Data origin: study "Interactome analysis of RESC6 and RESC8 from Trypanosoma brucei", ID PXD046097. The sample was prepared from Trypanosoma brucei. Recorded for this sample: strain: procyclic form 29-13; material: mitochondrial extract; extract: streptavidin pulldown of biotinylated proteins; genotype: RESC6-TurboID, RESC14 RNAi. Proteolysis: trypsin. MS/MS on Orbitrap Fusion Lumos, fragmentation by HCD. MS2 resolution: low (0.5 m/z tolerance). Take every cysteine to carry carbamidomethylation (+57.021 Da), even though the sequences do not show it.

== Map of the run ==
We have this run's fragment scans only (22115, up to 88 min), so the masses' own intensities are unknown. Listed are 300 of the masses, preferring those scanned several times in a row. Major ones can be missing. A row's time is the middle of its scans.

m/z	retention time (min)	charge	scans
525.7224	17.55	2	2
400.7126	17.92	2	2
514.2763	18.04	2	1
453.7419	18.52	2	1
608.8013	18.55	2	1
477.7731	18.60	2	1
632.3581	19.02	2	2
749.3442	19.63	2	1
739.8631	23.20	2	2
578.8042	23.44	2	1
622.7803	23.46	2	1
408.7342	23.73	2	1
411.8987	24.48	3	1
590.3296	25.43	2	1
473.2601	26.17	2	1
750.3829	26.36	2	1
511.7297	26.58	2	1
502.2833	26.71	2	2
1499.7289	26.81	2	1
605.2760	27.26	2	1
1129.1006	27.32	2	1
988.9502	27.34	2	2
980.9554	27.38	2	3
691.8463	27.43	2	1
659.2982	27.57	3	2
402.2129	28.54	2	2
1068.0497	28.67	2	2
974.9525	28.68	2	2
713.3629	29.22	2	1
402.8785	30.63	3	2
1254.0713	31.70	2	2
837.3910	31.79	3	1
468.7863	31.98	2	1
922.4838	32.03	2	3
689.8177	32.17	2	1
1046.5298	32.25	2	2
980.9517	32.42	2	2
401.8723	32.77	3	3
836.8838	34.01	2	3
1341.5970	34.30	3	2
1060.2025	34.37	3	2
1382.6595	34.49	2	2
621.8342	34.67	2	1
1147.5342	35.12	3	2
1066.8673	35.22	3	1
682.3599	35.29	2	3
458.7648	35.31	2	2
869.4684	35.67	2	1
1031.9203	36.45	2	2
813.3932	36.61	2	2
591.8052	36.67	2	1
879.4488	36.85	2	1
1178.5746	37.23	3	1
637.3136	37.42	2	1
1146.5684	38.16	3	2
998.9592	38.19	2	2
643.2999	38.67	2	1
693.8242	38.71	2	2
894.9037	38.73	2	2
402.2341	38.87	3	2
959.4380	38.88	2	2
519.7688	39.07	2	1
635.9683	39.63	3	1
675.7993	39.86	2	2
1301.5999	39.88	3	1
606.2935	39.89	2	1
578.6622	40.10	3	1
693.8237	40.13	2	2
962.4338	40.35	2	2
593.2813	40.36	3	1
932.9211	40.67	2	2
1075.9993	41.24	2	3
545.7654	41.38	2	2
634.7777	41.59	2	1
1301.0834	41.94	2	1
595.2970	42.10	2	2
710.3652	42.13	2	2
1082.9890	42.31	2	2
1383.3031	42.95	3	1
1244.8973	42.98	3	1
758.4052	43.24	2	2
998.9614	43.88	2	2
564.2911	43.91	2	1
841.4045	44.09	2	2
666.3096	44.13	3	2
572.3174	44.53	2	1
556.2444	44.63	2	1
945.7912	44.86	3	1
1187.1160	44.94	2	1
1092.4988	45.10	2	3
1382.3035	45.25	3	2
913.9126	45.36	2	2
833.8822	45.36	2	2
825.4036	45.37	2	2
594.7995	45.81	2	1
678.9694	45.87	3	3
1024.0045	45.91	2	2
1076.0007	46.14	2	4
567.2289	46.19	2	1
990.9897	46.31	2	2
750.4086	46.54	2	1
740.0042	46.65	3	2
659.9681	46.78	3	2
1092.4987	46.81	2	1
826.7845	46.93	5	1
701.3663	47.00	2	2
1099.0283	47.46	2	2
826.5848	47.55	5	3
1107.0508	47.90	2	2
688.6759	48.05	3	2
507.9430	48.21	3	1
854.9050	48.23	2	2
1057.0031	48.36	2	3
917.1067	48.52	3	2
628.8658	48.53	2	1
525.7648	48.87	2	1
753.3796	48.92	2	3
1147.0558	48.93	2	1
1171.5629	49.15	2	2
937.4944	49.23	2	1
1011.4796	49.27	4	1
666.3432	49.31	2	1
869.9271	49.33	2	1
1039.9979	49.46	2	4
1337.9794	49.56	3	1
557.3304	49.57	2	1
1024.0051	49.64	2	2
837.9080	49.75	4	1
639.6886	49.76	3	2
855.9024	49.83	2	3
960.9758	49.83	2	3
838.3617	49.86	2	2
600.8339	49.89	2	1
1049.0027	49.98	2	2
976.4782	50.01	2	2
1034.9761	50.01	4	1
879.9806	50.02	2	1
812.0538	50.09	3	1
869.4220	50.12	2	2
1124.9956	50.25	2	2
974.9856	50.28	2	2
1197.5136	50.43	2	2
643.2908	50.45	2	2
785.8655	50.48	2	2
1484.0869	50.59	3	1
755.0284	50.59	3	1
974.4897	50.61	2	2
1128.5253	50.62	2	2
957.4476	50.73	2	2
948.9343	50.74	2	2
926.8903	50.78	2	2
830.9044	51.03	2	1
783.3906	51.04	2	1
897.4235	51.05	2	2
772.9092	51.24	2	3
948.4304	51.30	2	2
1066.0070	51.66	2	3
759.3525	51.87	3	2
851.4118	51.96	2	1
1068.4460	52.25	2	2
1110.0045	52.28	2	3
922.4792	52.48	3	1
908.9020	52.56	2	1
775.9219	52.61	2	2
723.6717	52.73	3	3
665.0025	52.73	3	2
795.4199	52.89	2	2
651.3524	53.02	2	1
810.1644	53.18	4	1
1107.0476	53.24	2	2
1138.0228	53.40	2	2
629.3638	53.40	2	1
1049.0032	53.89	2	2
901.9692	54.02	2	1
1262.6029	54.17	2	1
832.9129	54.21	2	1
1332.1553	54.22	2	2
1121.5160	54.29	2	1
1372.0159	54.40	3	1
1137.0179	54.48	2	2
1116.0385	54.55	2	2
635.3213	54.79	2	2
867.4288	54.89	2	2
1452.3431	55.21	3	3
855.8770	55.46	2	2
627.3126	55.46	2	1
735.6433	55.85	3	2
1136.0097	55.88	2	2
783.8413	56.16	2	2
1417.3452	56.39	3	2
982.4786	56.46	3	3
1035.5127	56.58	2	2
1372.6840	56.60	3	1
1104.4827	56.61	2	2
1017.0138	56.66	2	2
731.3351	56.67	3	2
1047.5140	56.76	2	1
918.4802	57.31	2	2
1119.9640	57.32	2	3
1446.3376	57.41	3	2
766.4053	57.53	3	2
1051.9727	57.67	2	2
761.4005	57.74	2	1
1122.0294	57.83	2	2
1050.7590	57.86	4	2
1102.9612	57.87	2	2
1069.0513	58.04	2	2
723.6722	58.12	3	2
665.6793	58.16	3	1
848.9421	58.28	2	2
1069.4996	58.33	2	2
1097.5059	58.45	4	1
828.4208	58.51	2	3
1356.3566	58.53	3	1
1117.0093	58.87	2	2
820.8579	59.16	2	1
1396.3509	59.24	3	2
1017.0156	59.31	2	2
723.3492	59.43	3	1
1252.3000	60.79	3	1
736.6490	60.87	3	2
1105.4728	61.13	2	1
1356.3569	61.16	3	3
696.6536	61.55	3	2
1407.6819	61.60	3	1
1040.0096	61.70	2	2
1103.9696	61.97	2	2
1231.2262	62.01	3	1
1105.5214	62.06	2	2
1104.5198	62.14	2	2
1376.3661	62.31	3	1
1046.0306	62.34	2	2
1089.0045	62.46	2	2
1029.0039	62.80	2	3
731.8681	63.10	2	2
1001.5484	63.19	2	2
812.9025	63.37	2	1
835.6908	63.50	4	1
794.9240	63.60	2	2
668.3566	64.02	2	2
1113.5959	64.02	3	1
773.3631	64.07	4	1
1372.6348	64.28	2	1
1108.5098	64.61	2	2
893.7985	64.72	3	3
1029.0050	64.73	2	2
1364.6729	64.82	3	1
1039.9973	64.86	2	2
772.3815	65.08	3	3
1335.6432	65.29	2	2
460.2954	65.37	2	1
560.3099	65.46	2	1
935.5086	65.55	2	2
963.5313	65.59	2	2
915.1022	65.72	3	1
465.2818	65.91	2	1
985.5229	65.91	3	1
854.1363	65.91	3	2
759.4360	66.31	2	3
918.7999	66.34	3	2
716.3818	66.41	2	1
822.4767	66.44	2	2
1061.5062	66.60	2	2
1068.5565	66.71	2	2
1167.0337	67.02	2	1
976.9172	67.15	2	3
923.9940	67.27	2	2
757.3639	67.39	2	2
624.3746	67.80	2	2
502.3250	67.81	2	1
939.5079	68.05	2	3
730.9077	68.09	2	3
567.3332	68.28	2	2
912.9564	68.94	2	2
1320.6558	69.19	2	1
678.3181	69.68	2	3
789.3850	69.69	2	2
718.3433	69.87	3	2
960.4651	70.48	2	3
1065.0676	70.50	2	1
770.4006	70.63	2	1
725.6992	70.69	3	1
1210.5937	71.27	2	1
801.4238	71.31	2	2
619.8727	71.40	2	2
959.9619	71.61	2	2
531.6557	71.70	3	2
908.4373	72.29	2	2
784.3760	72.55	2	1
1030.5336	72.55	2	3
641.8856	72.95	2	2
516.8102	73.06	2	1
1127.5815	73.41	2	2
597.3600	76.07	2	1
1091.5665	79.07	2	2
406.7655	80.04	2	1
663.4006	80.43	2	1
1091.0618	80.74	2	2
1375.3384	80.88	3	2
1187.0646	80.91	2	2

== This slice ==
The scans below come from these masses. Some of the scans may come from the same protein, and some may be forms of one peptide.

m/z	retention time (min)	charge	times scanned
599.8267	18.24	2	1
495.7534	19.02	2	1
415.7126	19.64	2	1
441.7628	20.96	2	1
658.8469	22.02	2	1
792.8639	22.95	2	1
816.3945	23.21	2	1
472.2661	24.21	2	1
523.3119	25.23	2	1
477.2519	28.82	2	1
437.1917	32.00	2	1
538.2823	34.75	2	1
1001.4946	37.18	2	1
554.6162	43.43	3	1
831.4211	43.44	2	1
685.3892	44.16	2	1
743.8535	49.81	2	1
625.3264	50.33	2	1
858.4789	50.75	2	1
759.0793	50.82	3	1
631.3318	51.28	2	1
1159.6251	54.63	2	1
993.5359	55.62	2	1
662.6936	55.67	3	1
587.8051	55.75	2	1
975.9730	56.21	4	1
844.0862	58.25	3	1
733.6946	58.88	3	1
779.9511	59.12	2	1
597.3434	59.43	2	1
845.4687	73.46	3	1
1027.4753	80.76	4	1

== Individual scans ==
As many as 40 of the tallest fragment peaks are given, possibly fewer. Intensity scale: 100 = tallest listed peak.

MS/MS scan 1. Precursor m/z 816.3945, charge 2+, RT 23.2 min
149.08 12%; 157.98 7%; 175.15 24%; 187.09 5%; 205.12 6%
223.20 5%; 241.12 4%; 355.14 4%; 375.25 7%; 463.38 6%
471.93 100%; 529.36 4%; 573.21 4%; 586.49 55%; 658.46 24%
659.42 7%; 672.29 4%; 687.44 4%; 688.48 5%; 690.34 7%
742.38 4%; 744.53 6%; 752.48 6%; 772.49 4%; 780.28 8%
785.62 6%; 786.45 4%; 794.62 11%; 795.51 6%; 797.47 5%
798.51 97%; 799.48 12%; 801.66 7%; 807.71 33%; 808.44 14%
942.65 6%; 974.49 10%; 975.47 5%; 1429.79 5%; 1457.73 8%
Leading candidate: SGGSGDNDQRPSVTVR - firm
Identified fragments: {"175.15": "y1 +R", "375.25": "y3 +TV", "658.46": "y6 +PSV", "942.65": "y8 +QR", "471.93": "y8^2", "529.36": "y9^2 +D", "586.49": "y10^2 +N", "744.53": "y14^2", "690.34": "b8", "974.49": "b10 +QR", "1457.73": "b15", "797.47": "y7-NH3", "672.29": "b8-H2O", "1429.79": "a15", "807.71": "precursor-H2O^2", "659.42": "y6 isotope", "975.47": "b10 isotope"}

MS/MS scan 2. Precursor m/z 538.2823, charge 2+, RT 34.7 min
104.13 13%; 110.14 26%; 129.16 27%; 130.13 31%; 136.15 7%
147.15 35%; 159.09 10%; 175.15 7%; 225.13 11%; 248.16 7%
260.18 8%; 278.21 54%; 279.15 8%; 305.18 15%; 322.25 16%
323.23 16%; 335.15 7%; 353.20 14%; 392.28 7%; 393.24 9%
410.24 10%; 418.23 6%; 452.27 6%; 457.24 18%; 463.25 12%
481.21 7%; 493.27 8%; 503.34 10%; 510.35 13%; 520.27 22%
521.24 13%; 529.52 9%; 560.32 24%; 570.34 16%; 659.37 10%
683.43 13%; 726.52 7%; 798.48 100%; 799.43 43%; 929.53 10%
Leading candidate: ARNDLLDMK - firm
Identified fragments: {"147.15": "y1 +K", "278.21": "y2 +M", "393.24": "y3 +D", "457.24": "b4", "570.34": "b5 +L", "683.43": "b6 +L", "798.48": "b7 +D", "929.53": "b8 +M", "129.16": "y1-H2O", "130.13": "y1-NH3", "260.18": "y2-H2O", "529.52": "precursor-H2O^2", "104.13": "imm M", "799.43": "b7 isotope"}

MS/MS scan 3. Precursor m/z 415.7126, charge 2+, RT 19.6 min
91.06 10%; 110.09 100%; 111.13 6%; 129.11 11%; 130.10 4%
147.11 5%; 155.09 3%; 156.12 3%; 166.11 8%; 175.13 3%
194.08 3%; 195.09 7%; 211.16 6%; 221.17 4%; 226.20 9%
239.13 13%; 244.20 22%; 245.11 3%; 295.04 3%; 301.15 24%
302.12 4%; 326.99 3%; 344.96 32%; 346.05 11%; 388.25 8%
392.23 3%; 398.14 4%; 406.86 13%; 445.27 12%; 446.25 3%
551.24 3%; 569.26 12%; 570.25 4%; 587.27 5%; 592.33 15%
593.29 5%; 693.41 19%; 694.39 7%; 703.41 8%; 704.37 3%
Leading candidate: HTFGSGPK - firm
Identified fragments: {"147.11": "y1 +K", "244.20": "y2 +P", "301.15": "y3 +G", "388.25": "y4 +S", "445.27": "y5 +G", "592.33": "y6 +F", "693.41": "y7 +T", "239.13": "b2 +HT", "587.27": "b6", "129.11": "y1-H2O", "226.20": "y2-H2O", "221.17": "b2-H2O", "569.26": "b6-H2O", "211.16": "a2", "406.86": "precursor-H2O^2", "446.25": "y5 isotope", "570.25": "b6-H2O isotope", "593.29": "y6 isotope", "694.39": "y7 isotope"}

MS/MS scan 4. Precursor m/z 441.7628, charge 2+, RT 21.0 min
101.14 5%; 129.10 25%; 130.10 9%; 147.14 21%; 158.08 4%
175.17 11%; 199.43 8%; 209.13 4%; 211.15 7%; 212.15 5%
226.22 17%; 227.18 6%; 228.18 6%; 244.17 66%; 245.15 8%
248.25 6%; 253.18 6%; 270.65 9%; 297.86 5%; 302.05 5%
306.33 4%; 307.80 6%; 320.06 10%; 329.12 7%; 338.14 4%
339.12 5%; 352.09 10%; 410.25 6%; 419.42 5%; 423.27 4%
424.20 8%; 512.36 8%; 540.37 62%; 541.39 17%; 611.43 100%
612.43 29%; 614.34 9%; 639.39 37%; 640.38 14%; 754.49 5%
Leading candidate: ARTPNVPK - good
Identified fragments: {"147.14": "y1 +K", "244.17": "y2 +P", "228.18": "b2 +AR", "329.12": "b3 +T", "540.37": "b5 +PN", "270.65": "b5^2", "639.39": "b6 +V", "129.10": "y1-H2O", "226.22": "y2-H2O", "211.15": "b2-NH3", "512.36": "a5", "611.43": "a6", "541.39": "b5 isotope", "640.38": "b6 isotope"}

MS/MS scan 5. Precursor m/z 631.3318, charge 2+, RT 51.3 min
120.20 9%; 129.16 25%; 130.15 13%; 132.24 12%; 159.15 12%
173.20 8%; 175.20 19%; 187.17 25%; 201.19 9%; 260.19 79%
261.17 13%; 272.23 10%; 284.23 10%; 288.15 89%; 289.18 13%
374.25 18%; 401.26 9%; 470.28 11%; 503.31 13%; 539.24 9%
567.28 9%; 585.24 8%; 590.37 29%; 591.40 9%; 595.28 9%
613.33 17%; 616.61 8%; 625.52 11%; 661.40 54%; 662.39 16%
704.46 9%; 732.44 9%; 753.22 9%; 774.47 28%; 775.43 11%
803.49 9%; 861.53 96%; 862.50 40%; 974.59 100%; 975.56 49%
Leading candidate: TWLSLASEGAAR - firm
Identified fragments: {"175.20": "y1 +R", "374.25": "y4 +GAA", "503.31": "y5 +E", "590.37": "y6 +S", "661.40": "y7 +A", "774.47": "y8 +L", "861.53": "y9 +S", "974.59": "y10 +L", "288.15": "b2 +TW", "401.26": "b3 +L", "470.28": "b4-H2O", "260.19": "a2", "159.15": "imm W", "591.40": "y6 isotope", "662.39": "y7 isotope", "775.43": "y8 isotope", "862.50": "y9 isotope", "975.56": "y10 isotope"}

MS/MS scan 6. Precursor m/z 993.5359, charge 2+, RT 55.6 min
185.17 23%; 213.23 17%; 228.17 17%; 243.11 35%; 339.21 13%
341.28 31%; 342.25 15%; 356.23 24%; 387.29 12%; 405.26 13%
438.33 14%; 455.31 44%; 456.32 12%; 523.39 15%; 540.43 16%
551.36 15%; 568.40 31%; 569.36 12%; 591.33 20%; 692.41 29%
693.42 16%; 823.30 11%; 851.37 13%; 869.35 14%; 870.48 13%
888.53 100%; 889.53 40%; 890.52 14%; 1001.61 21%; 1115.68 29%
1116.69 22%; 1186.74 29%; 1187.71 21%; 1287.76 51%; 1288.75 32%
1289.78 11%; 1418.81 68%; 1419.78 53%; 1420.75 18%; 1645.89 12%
Leading candidate: LVQNIMTANLPVTSVEEK - firm
Identified fragments: {"405.26": "y3 +EEK", "591.33": "y5 +SV", "692.41": "y6 +T", "888.53": "y8 +PV", "1001.61": "y9 +L", "1115.68": "y10 +N", "1186.74": "y11 +A", "1287.76": "y12 +T", "1418.81": "y13 +M", "1645.89": "y15 +NI", "213.23": "b2 +LV", "341.28": "b3 +Q", "455.31": "b4 +N", "568.40": "b5 +I", "387.29": "y3-H2O", "438.33": "b4-NH3", "551.36": "b5-NH3", "185.17": "a2", "540.43": "a5", "456.32": "b4 isotope", "569.36": "b5 isotope", "693.42": "y6 isotope", "889.53": "y8 isotope", "1116.69": "y10 isotope", "1187.71": "y11 isotope", "1288.75": "y12 isotope", "1419.78": "y13 isotope"}

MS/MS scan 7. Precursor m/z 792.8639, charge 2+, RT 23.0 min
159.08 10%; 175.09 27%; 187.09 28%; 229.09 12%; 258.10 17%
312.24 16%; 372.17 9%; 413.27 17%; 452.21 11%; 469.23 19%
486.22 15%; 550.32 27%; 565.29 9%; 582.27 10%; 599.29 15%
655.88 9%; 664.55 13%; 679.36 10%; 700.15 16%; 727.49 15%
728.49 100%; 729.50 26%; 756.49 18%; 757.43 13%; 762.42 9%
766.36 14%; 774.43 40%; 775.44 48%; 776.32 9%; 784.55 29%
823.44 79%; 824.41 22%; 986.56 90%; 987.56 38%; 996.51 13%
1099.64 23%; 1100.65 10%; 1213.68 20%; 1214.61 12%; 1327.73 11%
Leading candidate: DAANNLYGSEHTHR - firm
Identified fragments: {"175.09": "y1 +R", "312.24": "y2 +H", "413.27": "y3 +T", "550.32": "y4 +H", "679.36": "y5 +E", "766.36": "y6 +S", "823.44": "y7 +G", "986.56": "y8 +Y", "1099.64": "y9 +L", "1213.68": "y10 +N", "1327.73": "y11 +N", "664.55": "y11^2", "700.15": "y12^2 +A", "187.09": "b2 +DA", "258.10": "b3 +A", "372.17": "b4 +N", "486.22": "b5 +N", "599.29": "b6 +L", "762.42": "b7 +Y", "469.23": "b5-NH3", "582.27": "b6-NH3", "159.08": "a2", "824.41": "y7 isotope", "987.56": "y8 isotope", "1100.65": "y9 isotope", "1214.61": "y10 isotope"}

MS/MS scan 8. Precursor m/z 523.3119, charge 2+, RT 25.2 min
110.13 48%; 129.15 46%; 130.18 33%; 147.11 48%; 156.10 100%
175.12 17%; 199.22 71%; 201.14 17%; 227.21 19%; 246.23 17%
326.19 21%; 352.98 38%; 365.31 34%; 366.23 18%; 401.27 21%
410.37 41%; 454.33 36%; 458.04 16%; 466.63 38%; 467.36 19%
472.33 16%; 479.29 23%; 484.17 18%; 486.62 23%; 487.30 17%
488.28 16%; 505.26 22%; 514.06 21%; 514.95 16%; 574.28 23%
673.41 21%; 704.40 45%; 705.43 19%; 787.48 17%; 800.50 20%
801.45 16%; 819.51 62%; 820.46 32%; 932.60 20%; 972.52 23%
Leading candidate: IIDHIHAVK - firm
Identified fragments: {"147.11": "y1 +K", "246.23": "y2 +V", "454.33": "y4 +HA", "704.40": "y6 +HI", "352.98": "y6^2", "819.51": "y7 +D", "410.37": "y7^2", "932.60": "y8 +I", "227.21": "b2 +II", "479.29": "b4 +DH", "365.31": "b6^2 +IH", "800.50": "b7 +A", "129.15": "y1-H2O", "574.28": "b5-H2O", "199.22": "a2", "110.13": "imm H", "705.43": "y6 isotope", "820.46": "y7 isotope"}

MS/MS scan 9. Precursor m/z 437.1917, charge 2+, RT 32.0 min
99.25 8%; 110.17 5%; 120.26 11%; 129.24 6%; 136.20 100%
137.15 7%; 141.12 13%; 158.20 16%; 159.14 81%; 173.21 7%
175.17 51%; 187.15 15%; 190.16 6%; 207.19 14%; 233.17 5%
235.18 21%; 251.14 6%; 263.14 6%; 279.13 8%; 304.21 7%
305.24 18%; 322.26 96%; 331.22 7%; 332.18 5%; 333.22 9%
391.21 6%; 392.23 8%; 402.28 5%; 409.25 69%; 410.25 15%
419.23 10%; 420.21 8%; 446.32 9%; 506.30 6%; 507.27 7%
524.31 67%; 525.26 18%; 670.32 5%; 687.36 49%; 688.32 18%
Leading candidate: DAYDSFR - firm
Identified fragments: {"175.17": "y1 +R", "322.26": "y2 +F", "409.25": "y3 +S", "524.31": "y4 +D", "687.36": "y5 +Y", "187.15": "b2 +DA", "158.20": "y1-NH3", "304.21": "y2-H2O", "305.24": "y2-NH3", "391.21": "y3-H2O", "392.23": "y3-NH3", "506.30": "y4-H2O", "507.27": "y4-NH3", "670.32": "y5-NH3", "159.14": "a2", "120.26": "imm F", "136.20": "imm Y", "410.25": "y3 isotope", "525.26": "y4 isotope", "688.32": "y5 isotope"}

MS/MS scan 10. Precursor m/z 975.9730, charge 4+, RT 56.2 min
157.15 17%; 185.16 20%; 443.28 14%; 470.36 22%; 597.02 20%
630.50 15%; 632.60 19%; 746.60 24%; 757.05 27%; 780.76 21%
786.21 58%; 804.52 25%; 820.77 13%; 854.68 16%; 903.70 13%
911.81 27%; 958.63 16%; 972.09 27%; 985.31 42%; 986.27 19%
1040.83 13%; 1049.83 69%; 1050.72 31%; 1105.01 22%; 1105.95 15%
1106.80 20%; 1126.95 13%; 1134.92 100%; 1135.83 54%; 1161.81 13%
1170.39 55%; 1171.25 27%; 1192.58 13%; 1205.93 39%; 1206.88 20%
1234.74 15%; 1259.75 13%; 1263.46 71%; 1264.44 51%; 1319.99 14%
Leading candidate: ALEEFKESEEALDAAGIEFNHPVDENNEEVLTRR - good
Identified fragments: {"1259.75": "y10", "630.50": "y10^2", "786.21": "y13^2 +PVD", "854.68": "y14^2 +H", "911.81": "y15^2 +N", "985.31": "y16^2 +F", "1049.83": "y17^2 +E", "1134.92": "y19^2 +GI", "757.05": "y19^3", "1170.39": "y20^2 +A", "780.76": "y20^3", "1205.93": "y21^2 +A", "1319.99": "y23^2 +LD", "185.16": "b2 +AL", "443.28": "b4 +EE", "1192.58": "b10", "597.02": "b10^2", "632.60": "b11^2 +A", "746.60": "b13^2 +LD", "157.15": "a2 or y1-H2O", "1040.83": "b19^2 or y17-H2O^2", "1263.46": "b11 or y22^2"}

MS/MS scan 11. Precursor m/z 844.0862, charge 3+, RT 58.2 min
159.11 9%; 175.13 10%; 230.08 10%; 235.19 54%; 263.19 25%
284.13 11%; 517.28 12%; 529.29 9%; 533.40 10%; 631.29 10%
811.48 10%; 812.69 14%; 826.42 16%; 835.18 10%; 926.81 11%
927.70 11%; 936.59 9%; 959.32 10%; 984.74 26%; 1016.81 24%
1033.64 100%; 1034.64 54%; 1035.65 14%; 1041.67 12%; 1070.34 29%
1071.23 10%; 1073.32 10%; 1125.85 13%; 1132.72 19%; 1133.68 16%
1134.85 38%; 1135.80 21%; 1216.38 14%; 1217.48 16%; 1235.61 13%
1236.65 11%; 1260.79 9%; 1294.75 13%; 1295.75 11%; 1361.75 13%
Leading candidate: VYEGDDVDEFTKVPGSIYLVER - firm
Identified fragments: {"175.13": "y1 +R", "936.59": "y8", "1033.64": "y9 +P", "517.28": "y9^2", "1132.72": "y10 +V", "1260.79": "y11 +K", "631.29": "y11^2", "1361.75": "y12 +T", "1041.67": "y18^2", "1070.34": "y19^2 +G", "1134.85": "y20^2 +E", "1216.38": "y21^2 +Y", "263.19": "b2 +VY", "826.42": "b15^2", "235.19": "a2", "926.81": "y16^2 or b17^2", "1034.64": "y9 isotope", "1133.68": "y10 isotope"}

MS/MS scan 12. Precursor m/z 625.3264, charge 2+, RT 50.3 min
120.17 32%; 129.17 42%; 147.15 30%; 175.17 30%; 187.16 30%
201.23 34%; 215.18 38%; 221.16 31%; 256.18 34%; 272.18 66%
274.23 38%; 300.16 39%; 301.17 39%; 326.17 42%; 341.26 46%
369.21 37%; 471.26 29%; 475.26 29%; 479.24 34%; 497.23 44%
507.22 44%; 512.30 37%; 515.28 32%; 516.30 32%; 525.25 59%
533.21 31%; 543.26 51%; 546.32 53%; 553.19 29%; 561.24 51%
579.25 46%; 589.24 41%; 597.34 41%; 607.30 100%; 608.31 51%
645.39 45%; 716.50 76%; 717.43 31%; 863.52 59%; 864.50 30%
Leading candidate: EGSLFAVANDVK - firm
Identified fragments: {"147.15": "y1 +K", "475.26": "y4 +NDV", "546.32": "y5 +A", "645.39": "y6 +V", "716.50": "y7 +A", "863.52": "y8 +F", "187.16": "b2 +EG", "274.23": "b3 +S", "129.17": "y1-H2O", "256.18": "b3-H2O", "369.21": "b4-H2O", "120.17": "imm F", "717.43": "y7 isotope", "864.50": "y8 isotope"}

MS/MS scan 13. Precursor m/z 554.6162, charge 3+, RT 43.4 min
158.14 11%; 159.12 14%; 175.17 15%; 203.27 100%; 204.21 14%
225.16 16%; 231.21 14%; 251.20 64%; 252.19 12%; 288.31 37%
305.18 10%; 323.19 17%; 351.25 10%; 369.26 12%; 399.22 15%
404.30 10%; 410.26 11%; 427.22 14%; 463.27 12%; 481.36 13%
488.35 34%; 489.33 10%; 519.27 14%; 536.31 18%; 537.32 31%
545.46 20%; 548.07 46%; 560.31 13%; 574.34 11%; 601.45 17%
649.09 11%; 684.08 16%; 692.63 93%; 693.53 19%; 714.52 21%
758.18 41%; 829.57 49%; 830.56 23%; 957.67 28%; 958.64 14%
Leading candidate: FMSSDHKDLIAELR - firm
Identified fragments: {"175.17": "y1 +R", "288.31": "y2 +L", "488.35": "y4 +AE", "601.45": "y5 +I", "714.52": "y6 +L", "829.57": "y7 +D", "957.67": "y8 +K", "548.07": "y9^2 +H", "404.30": "y10^3 +D", "649.09": "y11^2 +S", "692.63": "y12^2 +S", "758.18": "y13^2 +M", "158.14": "y1-NH3", "399.22": "y3-H2O", "251.20": "a2", "489.33": "y4 isotope", "830.56": "y7 isotope", "958.64": "y8 isotope"}

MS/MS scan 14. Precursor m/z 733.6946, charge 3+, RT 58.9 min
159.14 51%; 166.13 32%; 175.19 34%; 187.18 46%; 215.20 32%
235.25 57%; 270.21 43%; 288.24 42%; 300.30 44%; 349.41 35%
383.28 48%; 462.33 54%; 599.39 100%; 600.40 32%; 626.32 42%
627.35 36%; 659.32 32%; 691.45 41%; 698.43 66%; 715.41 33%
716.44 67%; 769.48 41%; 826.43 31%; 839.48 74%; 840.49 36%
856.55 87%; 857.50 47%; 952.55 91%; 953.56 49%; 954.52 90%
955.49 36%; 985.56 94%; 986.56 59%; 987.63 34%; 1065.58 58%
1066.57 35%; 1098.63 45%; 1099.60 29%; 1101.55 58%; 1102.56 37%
Leading candidate: GAPHLYDAEFLESAVHWTR - firm
Identified fragments: {"175.19": "y1 +R", "462.33": "y3 +WT", "599.39": "y4 +H", "698.43": "y5 +V", "769.48": "y6 +A", "856.55": "y7 +S", "985.56": "y8 +E", "1098.63": "y9 +L", "954.52": "b9", "1101.55": "b10 +F", "159.14": "imm W", "600.40": "y4 isotope", "857.50": "y7 isotope", "955.49": "b9 isotope", "986.56": "y8 isotope", "1099.60": "y9 isotope", "1102.56": "b10 isotope"}

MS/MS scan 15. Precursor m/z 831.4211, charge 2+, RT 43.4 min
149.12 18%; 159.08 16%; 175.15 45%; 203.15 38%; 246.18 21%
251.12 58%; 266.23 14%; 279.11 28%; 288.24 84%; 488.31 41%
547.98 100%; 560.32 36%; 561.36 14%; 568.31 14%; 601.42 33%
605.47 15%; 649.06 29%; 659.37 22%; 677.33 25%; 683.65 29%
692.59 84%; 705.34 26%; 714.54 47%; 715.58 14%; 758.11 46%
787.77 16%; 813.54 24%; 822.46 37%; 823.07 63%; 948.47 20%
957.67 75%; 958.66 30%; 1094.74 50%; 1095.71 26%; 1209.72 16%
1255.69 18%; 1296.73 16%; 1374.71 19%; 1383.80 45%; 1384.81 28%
Same neutral mass as scan 13, at another charge and at about the same time. The peaks in common include scan 13's y4, y5, y6, y8, y9^2, y11^2, y12^2 and y13^2.
Leading candidate: FMSSDHKDLIAELR - firm
Identified fragments: {"175.15": "y1 +R", "288.24": "y2 +L", "488.31": "y4 +AE", "601.42": "y5 +I", "714.54": "y6 +L", "957.67": "y8 +KD", "1094.74": "y9 +H", "547.98": "y9^2", "1209.72": "y10 +D", "605.47": "y10^2", "1296.73": "y11 +S", "649.06": "y11^2", "1383.80": "y12 +S", "692.59": "y12^2", "758.11": "y13^2 +M", "279.11": "b2 +FM", "568.31": "b5 +SSD", "705.34": "b6 +H", "948.47": "b8 +KD", "1374.71": "b12", "683.65": "y12-H2O^2", "251.12": "a2", "677.33": "a6", "822.46": "precursor-H2O^2", "715.58": "y6 isotope", "958.66": "y8 isotope", "1095.71": "y9 isotope", "1384.81": "y12 isotope"}

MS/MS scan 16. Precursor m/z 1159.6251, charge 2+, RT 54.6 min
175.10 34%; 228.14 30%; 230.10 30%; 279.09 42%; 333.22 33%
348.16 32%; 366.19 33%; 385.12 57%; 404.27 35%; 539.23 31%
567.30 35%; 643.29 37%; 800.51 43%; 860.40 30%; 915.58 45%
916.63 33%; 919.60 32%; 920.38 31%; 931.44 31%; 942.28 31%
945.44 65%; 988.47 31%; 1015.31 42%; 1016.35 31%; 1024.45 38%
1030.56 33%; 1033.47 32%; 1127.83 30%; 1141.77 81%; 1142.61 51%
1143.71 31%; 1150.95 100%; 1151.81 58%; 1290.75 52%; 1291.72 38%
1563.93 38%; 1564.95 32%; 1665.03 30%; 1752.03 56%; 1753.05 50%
Leading candidate: GTLASHSTSSVFLDDKLLASIR - firm
Identified fragments: {"175.10": "y1 +R", "800.51": "y7", "915.58": "y8 +D", "1030.56": "y9 +D", "1143.71": "y10 +L", "1290.75": "y11 +F", "1563.93": "y14 +SSV", "1665.03": "y15 +T", "1752.03": "y16 +S", "988.47": "y18^2 +SH", "567.30": "b6", "1150.95": "precursor-H2O^2", "916.63": "y8 isotope", "1291.72": "y11 isotope", "1564.95": "y14 isotope", "1753.05": "y16 isotope"}

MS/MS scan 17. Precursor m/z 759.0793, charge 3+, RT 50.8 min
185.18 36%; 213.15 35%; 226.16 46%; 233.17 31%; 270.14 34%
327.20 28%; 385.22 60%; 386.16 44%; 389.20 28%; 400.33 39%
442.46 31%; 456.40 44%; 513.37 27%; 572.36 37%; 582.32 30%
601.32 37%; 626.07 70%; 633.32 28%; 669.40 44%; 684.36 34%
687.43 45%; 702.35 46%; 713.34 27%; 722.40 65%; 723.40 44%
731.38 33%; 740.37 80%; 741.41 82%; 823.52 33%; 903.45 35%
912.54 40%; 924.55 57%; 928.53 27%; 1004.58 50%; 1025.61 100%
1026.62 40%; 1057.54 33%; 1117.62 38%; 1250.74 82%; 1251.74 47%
Leading candidate: NHHVLTPLLPQTTTGTLEFR - firm
Identified fragments: {"226.16": "y3^2 +EFR", "722.40": "y6 +GTL", "823.52": "y7 +T", "924.55": "y8 +T", "389.20": "b3 +NHH", "601.32": "b5 +VL", "702.35": "b6 +T", "400.33": "b7^2 +P", "912.54": "b8 +L", "684.36": "b6-H2O", "513.37": "b9^2 or y9^2", "626.07": "b11^2 or y11^2", "1025.61": "b9 or y9", "1250.74": "b11 or y11"}

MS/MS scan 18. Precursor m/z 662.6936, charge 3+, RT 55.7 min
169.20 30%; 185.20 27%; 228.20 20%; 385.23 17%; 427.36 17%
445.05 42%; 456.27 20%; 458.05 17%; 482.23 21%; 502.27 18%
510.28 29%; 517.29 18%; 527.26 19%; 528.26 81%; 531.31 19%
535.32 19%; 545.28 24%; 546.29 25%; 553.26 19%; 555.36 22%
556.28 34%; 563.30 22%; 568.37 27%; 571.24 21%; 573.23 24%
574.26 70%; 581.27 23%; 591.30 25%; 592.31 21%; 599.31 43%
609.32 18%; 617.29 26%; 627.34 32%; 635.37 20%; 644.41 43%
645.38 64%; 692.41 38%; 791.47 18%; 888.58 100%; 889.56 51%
Same neutral mass as scan 6, at another charge and at about the same time. Recurring here: scan 6's b5, y5, y6 and y8.
Leading candidate: LVQNIMTANLPVTSVEEK - good
Identified fragments: {"591.30": "y5", "692.41": "y6 +T", "791.47": "y7 +V", "888.58": "y8 +P", "445.05": "y8^2", "644.41": "y12^2", "568.37": "b5", "573.23": "y5-H2O", "185.20": "a2", "889.56": "y8 isotope"}

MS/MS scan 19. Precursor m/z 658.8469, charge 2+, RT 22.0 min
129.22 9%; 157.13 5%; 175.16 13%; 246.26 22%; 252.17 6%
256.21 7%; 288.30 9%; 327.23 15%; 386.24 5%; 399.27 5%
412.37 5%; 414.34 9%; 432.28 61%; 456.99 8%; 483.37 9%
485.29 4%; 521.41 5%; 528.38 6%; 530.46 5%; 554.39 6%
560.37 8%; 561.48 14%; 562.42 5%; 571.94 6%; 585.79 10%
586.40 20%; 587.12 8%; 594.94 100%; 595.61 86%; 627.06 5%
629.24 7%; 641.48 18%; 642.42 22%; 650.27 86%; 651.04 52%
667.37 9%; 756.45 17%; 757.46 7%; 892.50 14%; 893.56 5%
Leading candidate: unidentified

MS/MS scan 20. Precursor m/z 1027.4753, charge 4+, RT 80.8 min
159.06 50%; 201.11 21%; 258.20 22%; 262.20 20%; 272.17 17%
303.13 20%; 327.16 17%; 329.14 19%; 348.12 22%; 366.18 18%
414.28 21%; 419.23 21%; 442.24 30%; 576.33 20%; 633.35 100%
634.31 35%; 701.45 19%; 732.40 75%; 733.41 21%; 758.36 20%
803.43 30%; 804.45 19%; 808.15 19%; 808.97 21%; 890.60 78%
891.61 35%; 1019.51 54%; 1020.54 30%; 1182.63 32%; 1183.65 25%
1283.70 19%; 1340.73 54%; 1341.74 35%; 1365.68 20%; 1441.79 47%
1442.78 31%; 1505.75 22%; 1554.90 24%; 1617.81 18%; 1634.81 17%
Leading candidate: unidentified

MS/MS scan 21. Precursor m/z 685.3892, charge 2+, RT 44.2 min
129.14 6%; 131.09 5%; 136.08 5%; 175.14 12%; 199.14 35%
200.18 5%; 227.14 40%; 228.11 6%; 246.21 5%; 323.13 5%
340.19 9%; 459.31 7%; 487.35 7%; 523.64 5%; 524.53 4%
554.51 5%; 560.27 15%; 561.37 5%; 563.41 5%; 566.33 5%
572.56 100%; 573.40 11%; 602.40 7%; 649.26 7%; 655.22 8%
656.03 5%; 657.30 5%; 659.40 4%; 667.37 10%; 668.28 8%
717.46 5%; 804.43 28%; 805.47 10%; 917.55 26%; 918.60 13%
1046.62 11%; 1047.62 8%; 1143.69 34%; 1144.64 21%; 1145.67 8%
Leading candidate: ILPEISDDALKR - firm
Identified fragments: {"175.14": "y1 +R", "487.35": "y4 +ALK", "602.40": "y5 +D", "717.46": "y6 +D", "804.43": "y7 +S", "917.55": "y8 +I", "459.31": "y8^2", "1046.62": "y9 +E", "1143.69": "y10 +P", "572.56": "y10^2", "227.14": "b2 +IL", "566.33": "b5 +PEI", "563.41": "y10-H2O^2", "199.14": "a2", "805.47": "y7 isotope", "918.60": "y8 isotope", "1047.62": "y9 isotope", "1144.64": "y10 isotope"}

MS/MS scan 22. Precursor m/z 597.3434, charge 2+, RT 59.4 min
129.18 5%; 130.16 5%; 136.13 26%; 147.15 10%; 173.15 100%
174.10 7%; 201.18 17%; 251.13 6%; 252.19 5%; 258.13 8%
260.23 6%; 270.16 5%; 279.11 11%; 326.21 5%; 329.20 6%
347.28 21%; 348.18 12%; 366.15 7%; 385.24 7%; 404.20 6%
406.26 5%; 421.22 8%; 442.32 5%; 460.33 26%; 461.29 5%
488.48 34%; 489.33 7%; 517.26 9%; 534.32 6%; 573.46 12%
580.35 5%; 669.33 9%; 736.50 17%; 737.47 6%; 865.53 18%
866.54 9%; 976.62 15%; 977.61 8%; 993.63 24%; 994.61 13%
Leading candidate: SIQEYILSLK - firm
Identified fragments: {"147.15": "y1 +K", "260.23": "y2 +L", "347.28": "y3 +S", "460.33": "y4 +L", "573.46": "y5 +I", "736.50": "y6 +Y", "865.53": "y7 +E", "993.63": "y8 +Q", "201.18": "b2 +SI", "329.20": "b3 +Q", "129.18": "y1-H2O", "442.32": "y4-H2O", "976.62": "y8-NH3", "488.48": "y8-H2O^2", "173.15": "a2", "136.13": "imm Y", "461.29": "y4 isotope", "737.47": "y6 isotope", "866.54": "y7 isotope", "977.61": "y8-NH3 isotope", "994.61": "y8 isotope"}

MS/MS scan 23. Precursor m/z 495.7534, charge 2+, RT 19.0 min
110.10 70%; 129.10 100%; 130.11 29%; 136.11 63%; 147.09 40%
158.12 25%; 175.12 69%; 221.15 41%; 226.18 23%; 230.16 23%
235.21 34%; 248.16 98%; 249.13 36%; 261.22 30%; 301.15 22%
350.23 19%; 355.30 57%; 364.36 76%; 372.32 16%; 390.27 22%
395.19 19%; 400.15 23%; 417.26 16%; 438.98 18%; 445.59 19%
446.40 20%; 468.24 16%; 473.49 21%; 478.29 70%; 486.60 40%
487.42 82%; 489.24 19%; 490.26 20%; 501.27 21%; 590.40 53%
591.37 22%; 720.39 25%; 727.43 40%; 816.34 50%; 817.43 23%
Leading candidate: NRTELSDR - firm
Identified fragments: {"175.12": "y1 +R", "490.26": "y4 +LSD", "720.39": "y6 +TE", "438.98": "y7^2 +R", "372.32": "b3 +NRT", "501.27": "b4 +E", "816.34": "b7 +LSD", "158.12": "y1-NH3", "486.60": "precursor-H2O^2", "817.43": "b7 isotope"}

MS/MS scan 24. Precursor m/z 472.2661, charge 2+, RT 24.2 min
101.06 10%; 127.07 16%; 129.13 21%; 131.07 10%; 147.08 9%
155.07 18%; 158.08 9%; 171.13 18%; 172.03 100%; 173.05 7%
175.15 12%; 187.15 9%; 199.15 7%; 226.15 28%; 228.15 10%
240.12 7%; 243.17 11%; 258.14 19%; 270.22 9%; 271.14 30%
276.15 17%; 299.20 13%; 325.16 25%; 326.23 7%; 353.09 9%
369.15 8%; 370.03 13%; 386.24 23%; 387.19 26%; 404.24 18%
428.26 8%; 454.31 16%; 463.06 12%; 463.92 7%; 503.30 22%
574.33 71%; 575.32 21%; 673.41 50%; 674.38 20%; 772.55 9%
Leading candidate: GNVVAVQEK - firm
Identified fragments: {"147.08": "y1 +K", "276.15": "y2 +E", "404.24": "y3 +Q", "503.30": "y4 +V", "574.33": "y5 +A", "673.41": "y6 +V", "772.55": "y7 +V", "172.03": "b2 +GN", "271.14": "b3 +V", "129.13": "y1-H2O", "258.14": "y2-H2O", "386.24": "y3-H2O", "155.07": "b2-NH3", "353.09": "b4-NH3", "243.17": "a3", "387.19": "y3-NH3 or y7^2", "575.32": "y5 isotope", "674.38": "y6 isotope"}

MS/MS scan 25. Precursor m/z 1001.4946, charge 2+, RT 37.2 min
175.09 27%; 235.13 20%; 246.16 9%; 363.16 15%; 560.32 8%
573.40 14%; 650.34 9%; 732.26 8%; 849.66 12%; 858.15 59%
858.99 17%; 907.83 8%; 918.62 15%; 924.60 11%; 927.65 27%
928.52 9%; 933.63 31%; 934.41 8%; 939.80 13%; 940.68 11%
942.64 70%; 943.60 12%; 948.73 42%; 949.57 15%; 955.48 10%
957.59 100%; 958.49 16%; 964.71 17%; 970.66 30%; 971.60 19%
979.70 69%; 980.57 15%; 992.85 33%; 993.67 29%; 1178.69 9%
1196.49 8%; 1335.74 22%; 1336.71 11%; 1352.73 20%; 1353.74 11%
Leading candidate: TSVPHQPFYAGEDELRR - good
Identified fragments: {"175.09": "y1 +R", "573.40": "y4 +ELR", "1352.73": "y11", "858.15": "y14^2 +PHQ", "907.83": "y15^2 +V", "650.34": "b6", "1335.74": "y11-NH3", "992.85": "precursor-H2O^2", "1336.71": "y11-NH3 isotope", "1353.74": "y11 isotope"}

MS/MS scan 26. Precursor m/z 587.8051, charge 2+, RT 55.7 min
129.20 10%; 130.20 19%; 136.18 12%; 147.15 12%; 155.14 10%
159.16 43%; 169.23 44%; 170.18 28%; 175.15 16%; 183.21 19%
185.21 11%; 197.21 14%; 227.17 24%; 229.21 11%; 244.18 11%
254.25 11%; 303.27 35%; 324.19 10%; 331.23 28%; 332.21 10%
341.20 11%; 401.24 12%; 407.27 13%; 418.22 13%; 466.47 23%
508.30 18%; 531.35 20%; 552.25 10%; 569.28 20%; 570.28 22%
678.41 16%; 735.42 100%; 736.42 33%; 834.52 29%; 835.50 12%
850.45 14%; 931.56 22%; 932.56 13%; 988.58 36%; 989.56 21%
Leading candidate: WGPVGFIDGAR - firm
Identified fragments: {"175.15": "y1 +R", "303.27": "y3 +GA", "418.22": "y4 +D", "531.35": "y5 +I", "678.41": "y6 +F", "735.42": "y7 +G", "834.52": "y8 +V", "931.56": "y9 +P", "466.47": "y9^2", "988.58": "y10 +G", "244.18": "b2 +WG", "341.20": "b3 +P", "229.21": "y2-NH3", "401.24": "y4-NH3", "736.42": "y7 isotope", "835.50": "y8 isotope", "932.56": "y9 isotope", "989.56": "y10 isotope"}

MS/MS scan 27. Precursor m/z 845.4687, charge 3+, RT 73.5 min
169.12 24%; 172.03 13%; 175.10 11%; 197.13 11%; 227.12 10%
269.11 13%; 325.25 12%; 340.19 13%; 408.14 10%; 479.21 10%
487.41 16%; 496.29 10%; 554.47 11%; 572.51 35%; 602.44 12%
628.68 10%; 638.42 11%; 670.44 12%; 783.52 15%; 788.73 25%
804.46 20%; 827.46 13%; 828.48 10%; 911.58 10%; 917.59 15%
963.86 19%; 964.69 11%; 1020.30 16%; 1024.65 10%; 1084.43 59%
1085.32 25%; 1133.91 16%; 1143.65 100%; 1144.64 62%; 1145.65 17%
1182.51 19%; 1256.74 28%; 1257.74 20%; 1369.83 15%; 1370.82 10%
Relative to scan 21, the neutral mass is about 1164.62 Da heavier. The peaks in common include that scan's y1, y4, y5, y7, y8, y10 and y10^2.
Leading candidate: GNPVGAIAEIDKILPEISDDALKR - firm
Identified fragments: {"175.10": "y1 +R", "487.41": "y4 +ALK", "602.44": "y5 +D", "804.46": "y7 +SD", "917.59": "y8 +I", "1143.65": "y10 +PE", "572.51": "y10^2", "1256.74": "y11 +L", "1369.83": "y12 +I", "963.86": "y17^2", "1020.30": "y18^2 +I", "1084.43": "y20^2 +GA", "1133.91": "y21^2 +V", "1182.51": "y22^2 +P", "788.73": "y22^3", "172.03": "b2 +GN", "269.11": "b3 +P", "496.29": "b6 +VGA", "1024.65": "b20^2", "479.21": "b6-NH3", "1144.64": "y10 isotope", "1257.74": "y11 isotope", "1370.82": "y12 isotope"}

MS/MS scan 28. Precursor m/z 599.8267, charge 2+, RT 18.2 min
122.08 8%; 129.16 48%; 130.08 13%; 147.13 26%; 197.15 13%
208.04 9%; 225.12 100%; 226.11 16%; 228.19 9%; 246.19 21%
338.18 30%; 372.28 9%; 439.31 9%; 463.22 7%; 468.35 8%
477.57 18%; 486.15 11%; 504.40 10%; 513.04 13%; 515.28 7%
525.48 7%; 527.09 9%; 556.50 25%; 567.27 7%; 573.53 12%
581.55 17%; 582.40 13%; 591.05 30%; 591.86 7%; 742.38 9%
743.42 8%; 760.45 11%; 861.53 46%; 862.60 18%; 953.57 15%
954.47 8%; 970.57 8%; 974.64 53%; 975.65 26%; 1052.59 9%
Leading candidate: SHLTKQEEVK - firm
Identified fragments: {"147.13": "y1 +K", "246.19": "y2 +V", "504.40": "y4 +EE", "760.45": "y6 +KQ", "861.53": "y7 +T", "974.64": "y8 +L", "556.50": "y9^2 +H", "225.12": "b2 +SH", "338.18": "b3 +L", "439.31": "b4 +T", "567.27": "b5 +K", "953.57": "b8 +QEE", "1052.59": "b9 +V", "129.16": "y1-H2O", "228.19": "y2-H2O", "742.38": "y6-H2O", "468.35": "b8-H2O^2", "197.15": "a2", "591.05": "precursor-H2O^2", "862.60": "y7 isotope", "954.47": "b8 isotope", "975.65": "y8 isotope"}

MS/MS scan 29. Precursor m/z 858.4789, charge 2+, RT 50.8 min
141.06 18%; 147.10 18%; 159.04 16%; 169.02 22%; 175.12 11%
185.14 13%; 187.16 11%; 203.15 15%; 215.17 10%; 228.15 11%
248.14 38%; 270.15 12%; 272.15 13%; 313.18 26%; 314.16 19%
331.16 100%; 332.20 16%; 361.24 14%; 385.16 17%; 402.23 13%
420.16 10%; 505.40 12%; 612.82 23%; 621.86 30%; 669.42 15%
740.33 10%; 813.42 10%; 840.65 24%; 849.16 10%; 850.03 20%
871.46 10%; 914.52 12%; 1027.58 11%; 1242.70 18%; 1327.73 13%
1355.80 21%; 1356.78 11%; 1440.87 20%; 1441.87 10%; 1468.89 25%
Leading candidate: SRMPNINTINTLITK - firm
Identified fragments: {"147.10": "y1 +K", "248.14": "y2 +T", "361.24": "y3 +I", "813.42": "b7", "914.52": "b8 +T", "1027.58": "b9 +I", "1242.70": "b11 +NT", "621.86": "b11^2", "1355.80": "b12 +L", "1468.89": "b13 +I", "1327.73": "a12", "1440.87": "a13", "1356.78": "b12 isotope"}

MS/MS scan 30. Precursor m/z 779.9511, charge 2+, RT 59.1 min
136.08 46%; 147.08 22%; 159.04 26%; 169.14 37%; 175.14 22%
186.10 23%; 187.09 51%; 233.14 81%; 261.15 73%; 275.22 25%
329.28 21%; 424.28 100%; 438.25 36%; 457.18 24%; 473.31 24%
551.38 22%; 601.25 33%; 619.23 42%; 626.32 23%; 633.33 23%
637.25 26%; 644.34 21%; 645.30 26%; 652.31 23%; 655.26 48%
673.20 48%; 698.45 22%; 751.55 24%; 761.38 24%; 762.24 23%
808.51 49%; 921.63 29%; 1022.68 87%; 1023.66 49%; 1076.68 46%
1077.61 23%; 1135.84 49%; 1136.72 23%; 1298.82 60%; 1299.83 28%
Leading candidate: M(ox)LYLTLGSLIYKK - firm
Identified fragments: {"147.08": "y1 +K", "275.22": "y2 +K", "438.25": "y3 +Y", "551.38": "y4 +I", "751.55": "y6 +SL", "808.51": "y7 +G", "921.63": "y8 +L", "1022.68": "y9 +T", "1135.84": "y10 +L", "1298.82": "y11 +Y", "261.15": "b2 +M(ox)L", "424.28": "b3 +Y", "233.14": "a2", "136.08": "imm Y", "1023.66": "y9 isotope", "1136.72": "y10 isotope", "1299.83": "y11 isotope"}

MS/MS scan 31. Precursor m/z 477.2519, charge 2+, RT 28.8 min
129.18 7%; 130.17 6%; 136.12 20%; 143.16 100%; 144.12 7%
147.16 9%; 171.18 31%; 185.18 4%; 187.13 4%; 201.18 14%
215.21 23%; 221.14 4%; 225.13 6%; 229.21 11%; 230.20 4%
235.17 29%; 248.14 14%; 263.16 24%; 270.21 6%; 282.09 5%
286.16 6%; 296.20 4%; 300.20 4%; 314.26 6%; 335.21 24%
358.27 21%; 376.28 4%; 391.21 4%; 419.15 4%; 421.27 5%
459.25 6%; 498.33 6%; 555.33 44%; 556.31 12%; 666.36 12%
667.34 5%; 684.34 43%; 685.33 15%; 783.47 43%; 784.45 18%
Leading candidate: GIVEGYSTK - firm
Identified fragments: {"147.16": "y1 +K", "248.14": "y2 +T", "335.21": "y3 +S", "498.33": "y4 +Y", "555.33": "y5 +G", "684.34": "y6 +E", "783.47": "y7 +V", "171.18": "b2 +GI", "270.21": "b3 +V", "129.18": "y1-H2O", "666.36": "y6-H2O", "143.16": "a2", "136.12": "imm Y", "556.31": "y5 isotope", "685.33": "y6 isotope", "784.45": "y7 isotope"}

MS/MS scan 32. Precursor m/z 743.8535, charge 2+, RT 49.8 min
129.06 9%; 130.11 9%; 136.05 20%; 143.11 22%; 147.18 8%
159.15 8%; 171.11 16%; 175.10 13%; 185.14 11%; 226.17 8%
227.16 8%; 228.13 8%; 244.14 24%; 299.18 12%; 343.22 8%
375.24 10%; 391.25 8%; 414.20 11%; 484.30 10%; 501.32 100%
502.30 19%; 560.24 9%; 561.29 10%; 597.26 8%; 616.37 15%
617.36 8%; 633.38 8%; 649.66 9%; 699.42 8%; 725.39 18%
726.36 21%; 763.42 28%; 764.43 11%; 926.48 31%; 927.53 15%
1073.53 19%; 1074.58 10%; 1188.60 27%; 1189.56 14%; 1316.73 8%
Leading candidate: AVQDFYFDPQTR - firm
Identified fragments: {"175.10": "y1 +R", "501.32": "y4 +PQT", "616.37": "y5 +D", "763.42": "y6 +F", "926.48": "y7 +Y", "1073.53": "y8 +F", "1188.60": "y9 +D", "1316.73": "y10 +Q", "171.11": "b2 +AV", "299.18": "b3 +Q", "414.20": "b4 +D", "561.29": "b5 +F", "484.30": "y4-NH3", "699.42": "y11-H2O^2", "143.11": "a2", "136.05": "imm Y", "502.30": "y4 isotope", "617.36": "y5 isotope", "764.43": "y6 isotope", "927.53": "y7 isotope", "1074.58": "y8 isotope", "1189.56": "y9 isotope"}

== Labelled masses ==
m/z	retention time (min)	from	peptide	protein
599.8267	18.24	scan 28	SHLTKQEEVK	PFRC
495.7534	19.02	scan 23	NRTELSDR	Uncharacterized protein (Q38CI0)
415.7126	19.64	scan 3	HTFGSGPK	Tb03.25B21.124
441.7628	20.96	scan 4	ARTPNVPK	Tb03.25B21.124
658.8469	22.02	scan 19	unknown	-
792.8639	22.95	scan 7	DAANNLYGSEHTHR	Electron transfer protein, putative (Q388Y9)
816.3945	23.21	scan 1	SGGSGDNDQRPSVTVR	Tb07.27M11.920
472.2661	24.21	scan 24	GNVVAVQEK	NADH dehydrogenase (Q38A31)
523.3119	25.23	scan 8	IIDHIHAVK	30S ribosomal protein S8, putative (Q388R7)
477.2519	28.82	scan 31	GIVEGYSTK	Tb03.25B21.124
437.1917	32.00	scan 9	DAYDSFR	Tb03.25B21.124
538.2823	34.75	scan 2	ARNDLLDMK	Tb03.25B21.124
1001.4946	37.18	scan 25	TSVPHQPFYAGEDELRR	Tb03.25B21.124
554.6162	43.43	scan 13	FMSSDHKDLIAELR	Tb03.25B21.124
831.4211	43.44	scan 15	FMSSDHKDLIAELR	Tb03.25B21.124
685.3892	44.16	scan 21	ILPEISDDALKR	Tb03.25B21.124
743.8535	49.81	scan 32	AVQDFYFDPQTR	Electron transfer protein, putative (Q388Y9)
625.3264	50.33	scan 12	EGSLFAVANDVK	30S ribosomal protein S8, putative (Q388R7)
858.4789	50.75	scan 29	SRMPNINTINTLITK	Tb03.25B21.124
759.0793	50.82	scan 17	NHHVLTPLLPQTTTGTLEFR	NADH dehydrogenase (Q38A31)
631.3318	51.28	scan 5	TWLSLASEGAAR	NADH dehydrogenase (Q38A31)
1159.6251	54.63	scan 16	GTLASHSTSSVFLDDKLLASIR	Tb03.25B21.124
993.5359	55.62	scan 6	LVQNIMTANLPVTSVEEK	NADH dehydrogenase (Q38A31)
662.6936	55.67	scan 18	LVQNIMTANLPVTSVEEK	NADH dehydrogenase (Q38A31)
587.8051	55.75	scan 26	WGPVGFIDGAR	Uncharacterized protein (Q38CI0)
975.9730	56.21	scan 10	ALEEFKESEEALDAAGIEFNHPVDENNEEVLTRR	a variant or close relative of PFRC
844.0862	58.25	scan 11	VYEGDDVDEFTKVPGSIYLVER	Tb07.27M11.920
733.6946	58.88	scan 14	GAPHLYDAEFLESAVHWTR	Uncharacterized protein (Q38CI0)
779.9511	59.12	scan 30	M(ox)LYLTLGSLIYKK	PFRC
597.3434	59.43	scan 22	SIQEYILSLK	Tb03.25B21.124
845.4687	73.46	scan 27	GNPVGAIAEIDKILPEISDDALKR	Tb03.25B21.124
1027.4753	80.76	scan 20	unknown	-

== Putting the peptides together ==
- Scans 1 and 11: 2 peptides of Uncharacterized protein (Tb07.27M11.920, Q57WP3). These scans cover residues 491-506 and 1287-1308 of its 1399 residues.
- Scans 2, 3, 4, 9, 13, 15, 16, 21, 22, 25, 27, 29 and 31: 12 peptides of Uncharacterized protein (Tb03.25B21.124, Q57XJ6). These scans cover residues 38-52, 75-98, 107-115, 170-176, 181-190, 216-223, 235-243 and 301-361 of its 483 residues.
- Scans 5, 6, 17, 18 and 24: 4 peptides of NADH dehydrogenase (Tb10.6k15.0960, Q38A31). These scans cover residues 43-62, 159-176, 253-261 and 443-454 of its 491 residues.
- Scans 7 and 32: 2 peptides of Electron transfer protein, putative (Tb10.389.1140, Q388Y9). These scans cover residues 34-47 and 197-208 of its 303 residues.
- Scans 8 and 12: 2 peptides of 30S ribosomal protein S8, putative (Tb10.389.0130, Q388R7). These scans cover residues 35-46 and 262-270 of its 282 residues.
- Scans 10, 28 and 30: 3 peptides of 73 kDa paraflagellar rod protein (PFRC, Q26789) or of its close relatives.
- Scans 14, 23 and 26: 3 peptides of Uncharacterized protein (Tb10.70.7650, Q38CI0). These scans cover residues 49-56, 113-131 and 199-209 of its 541 residues.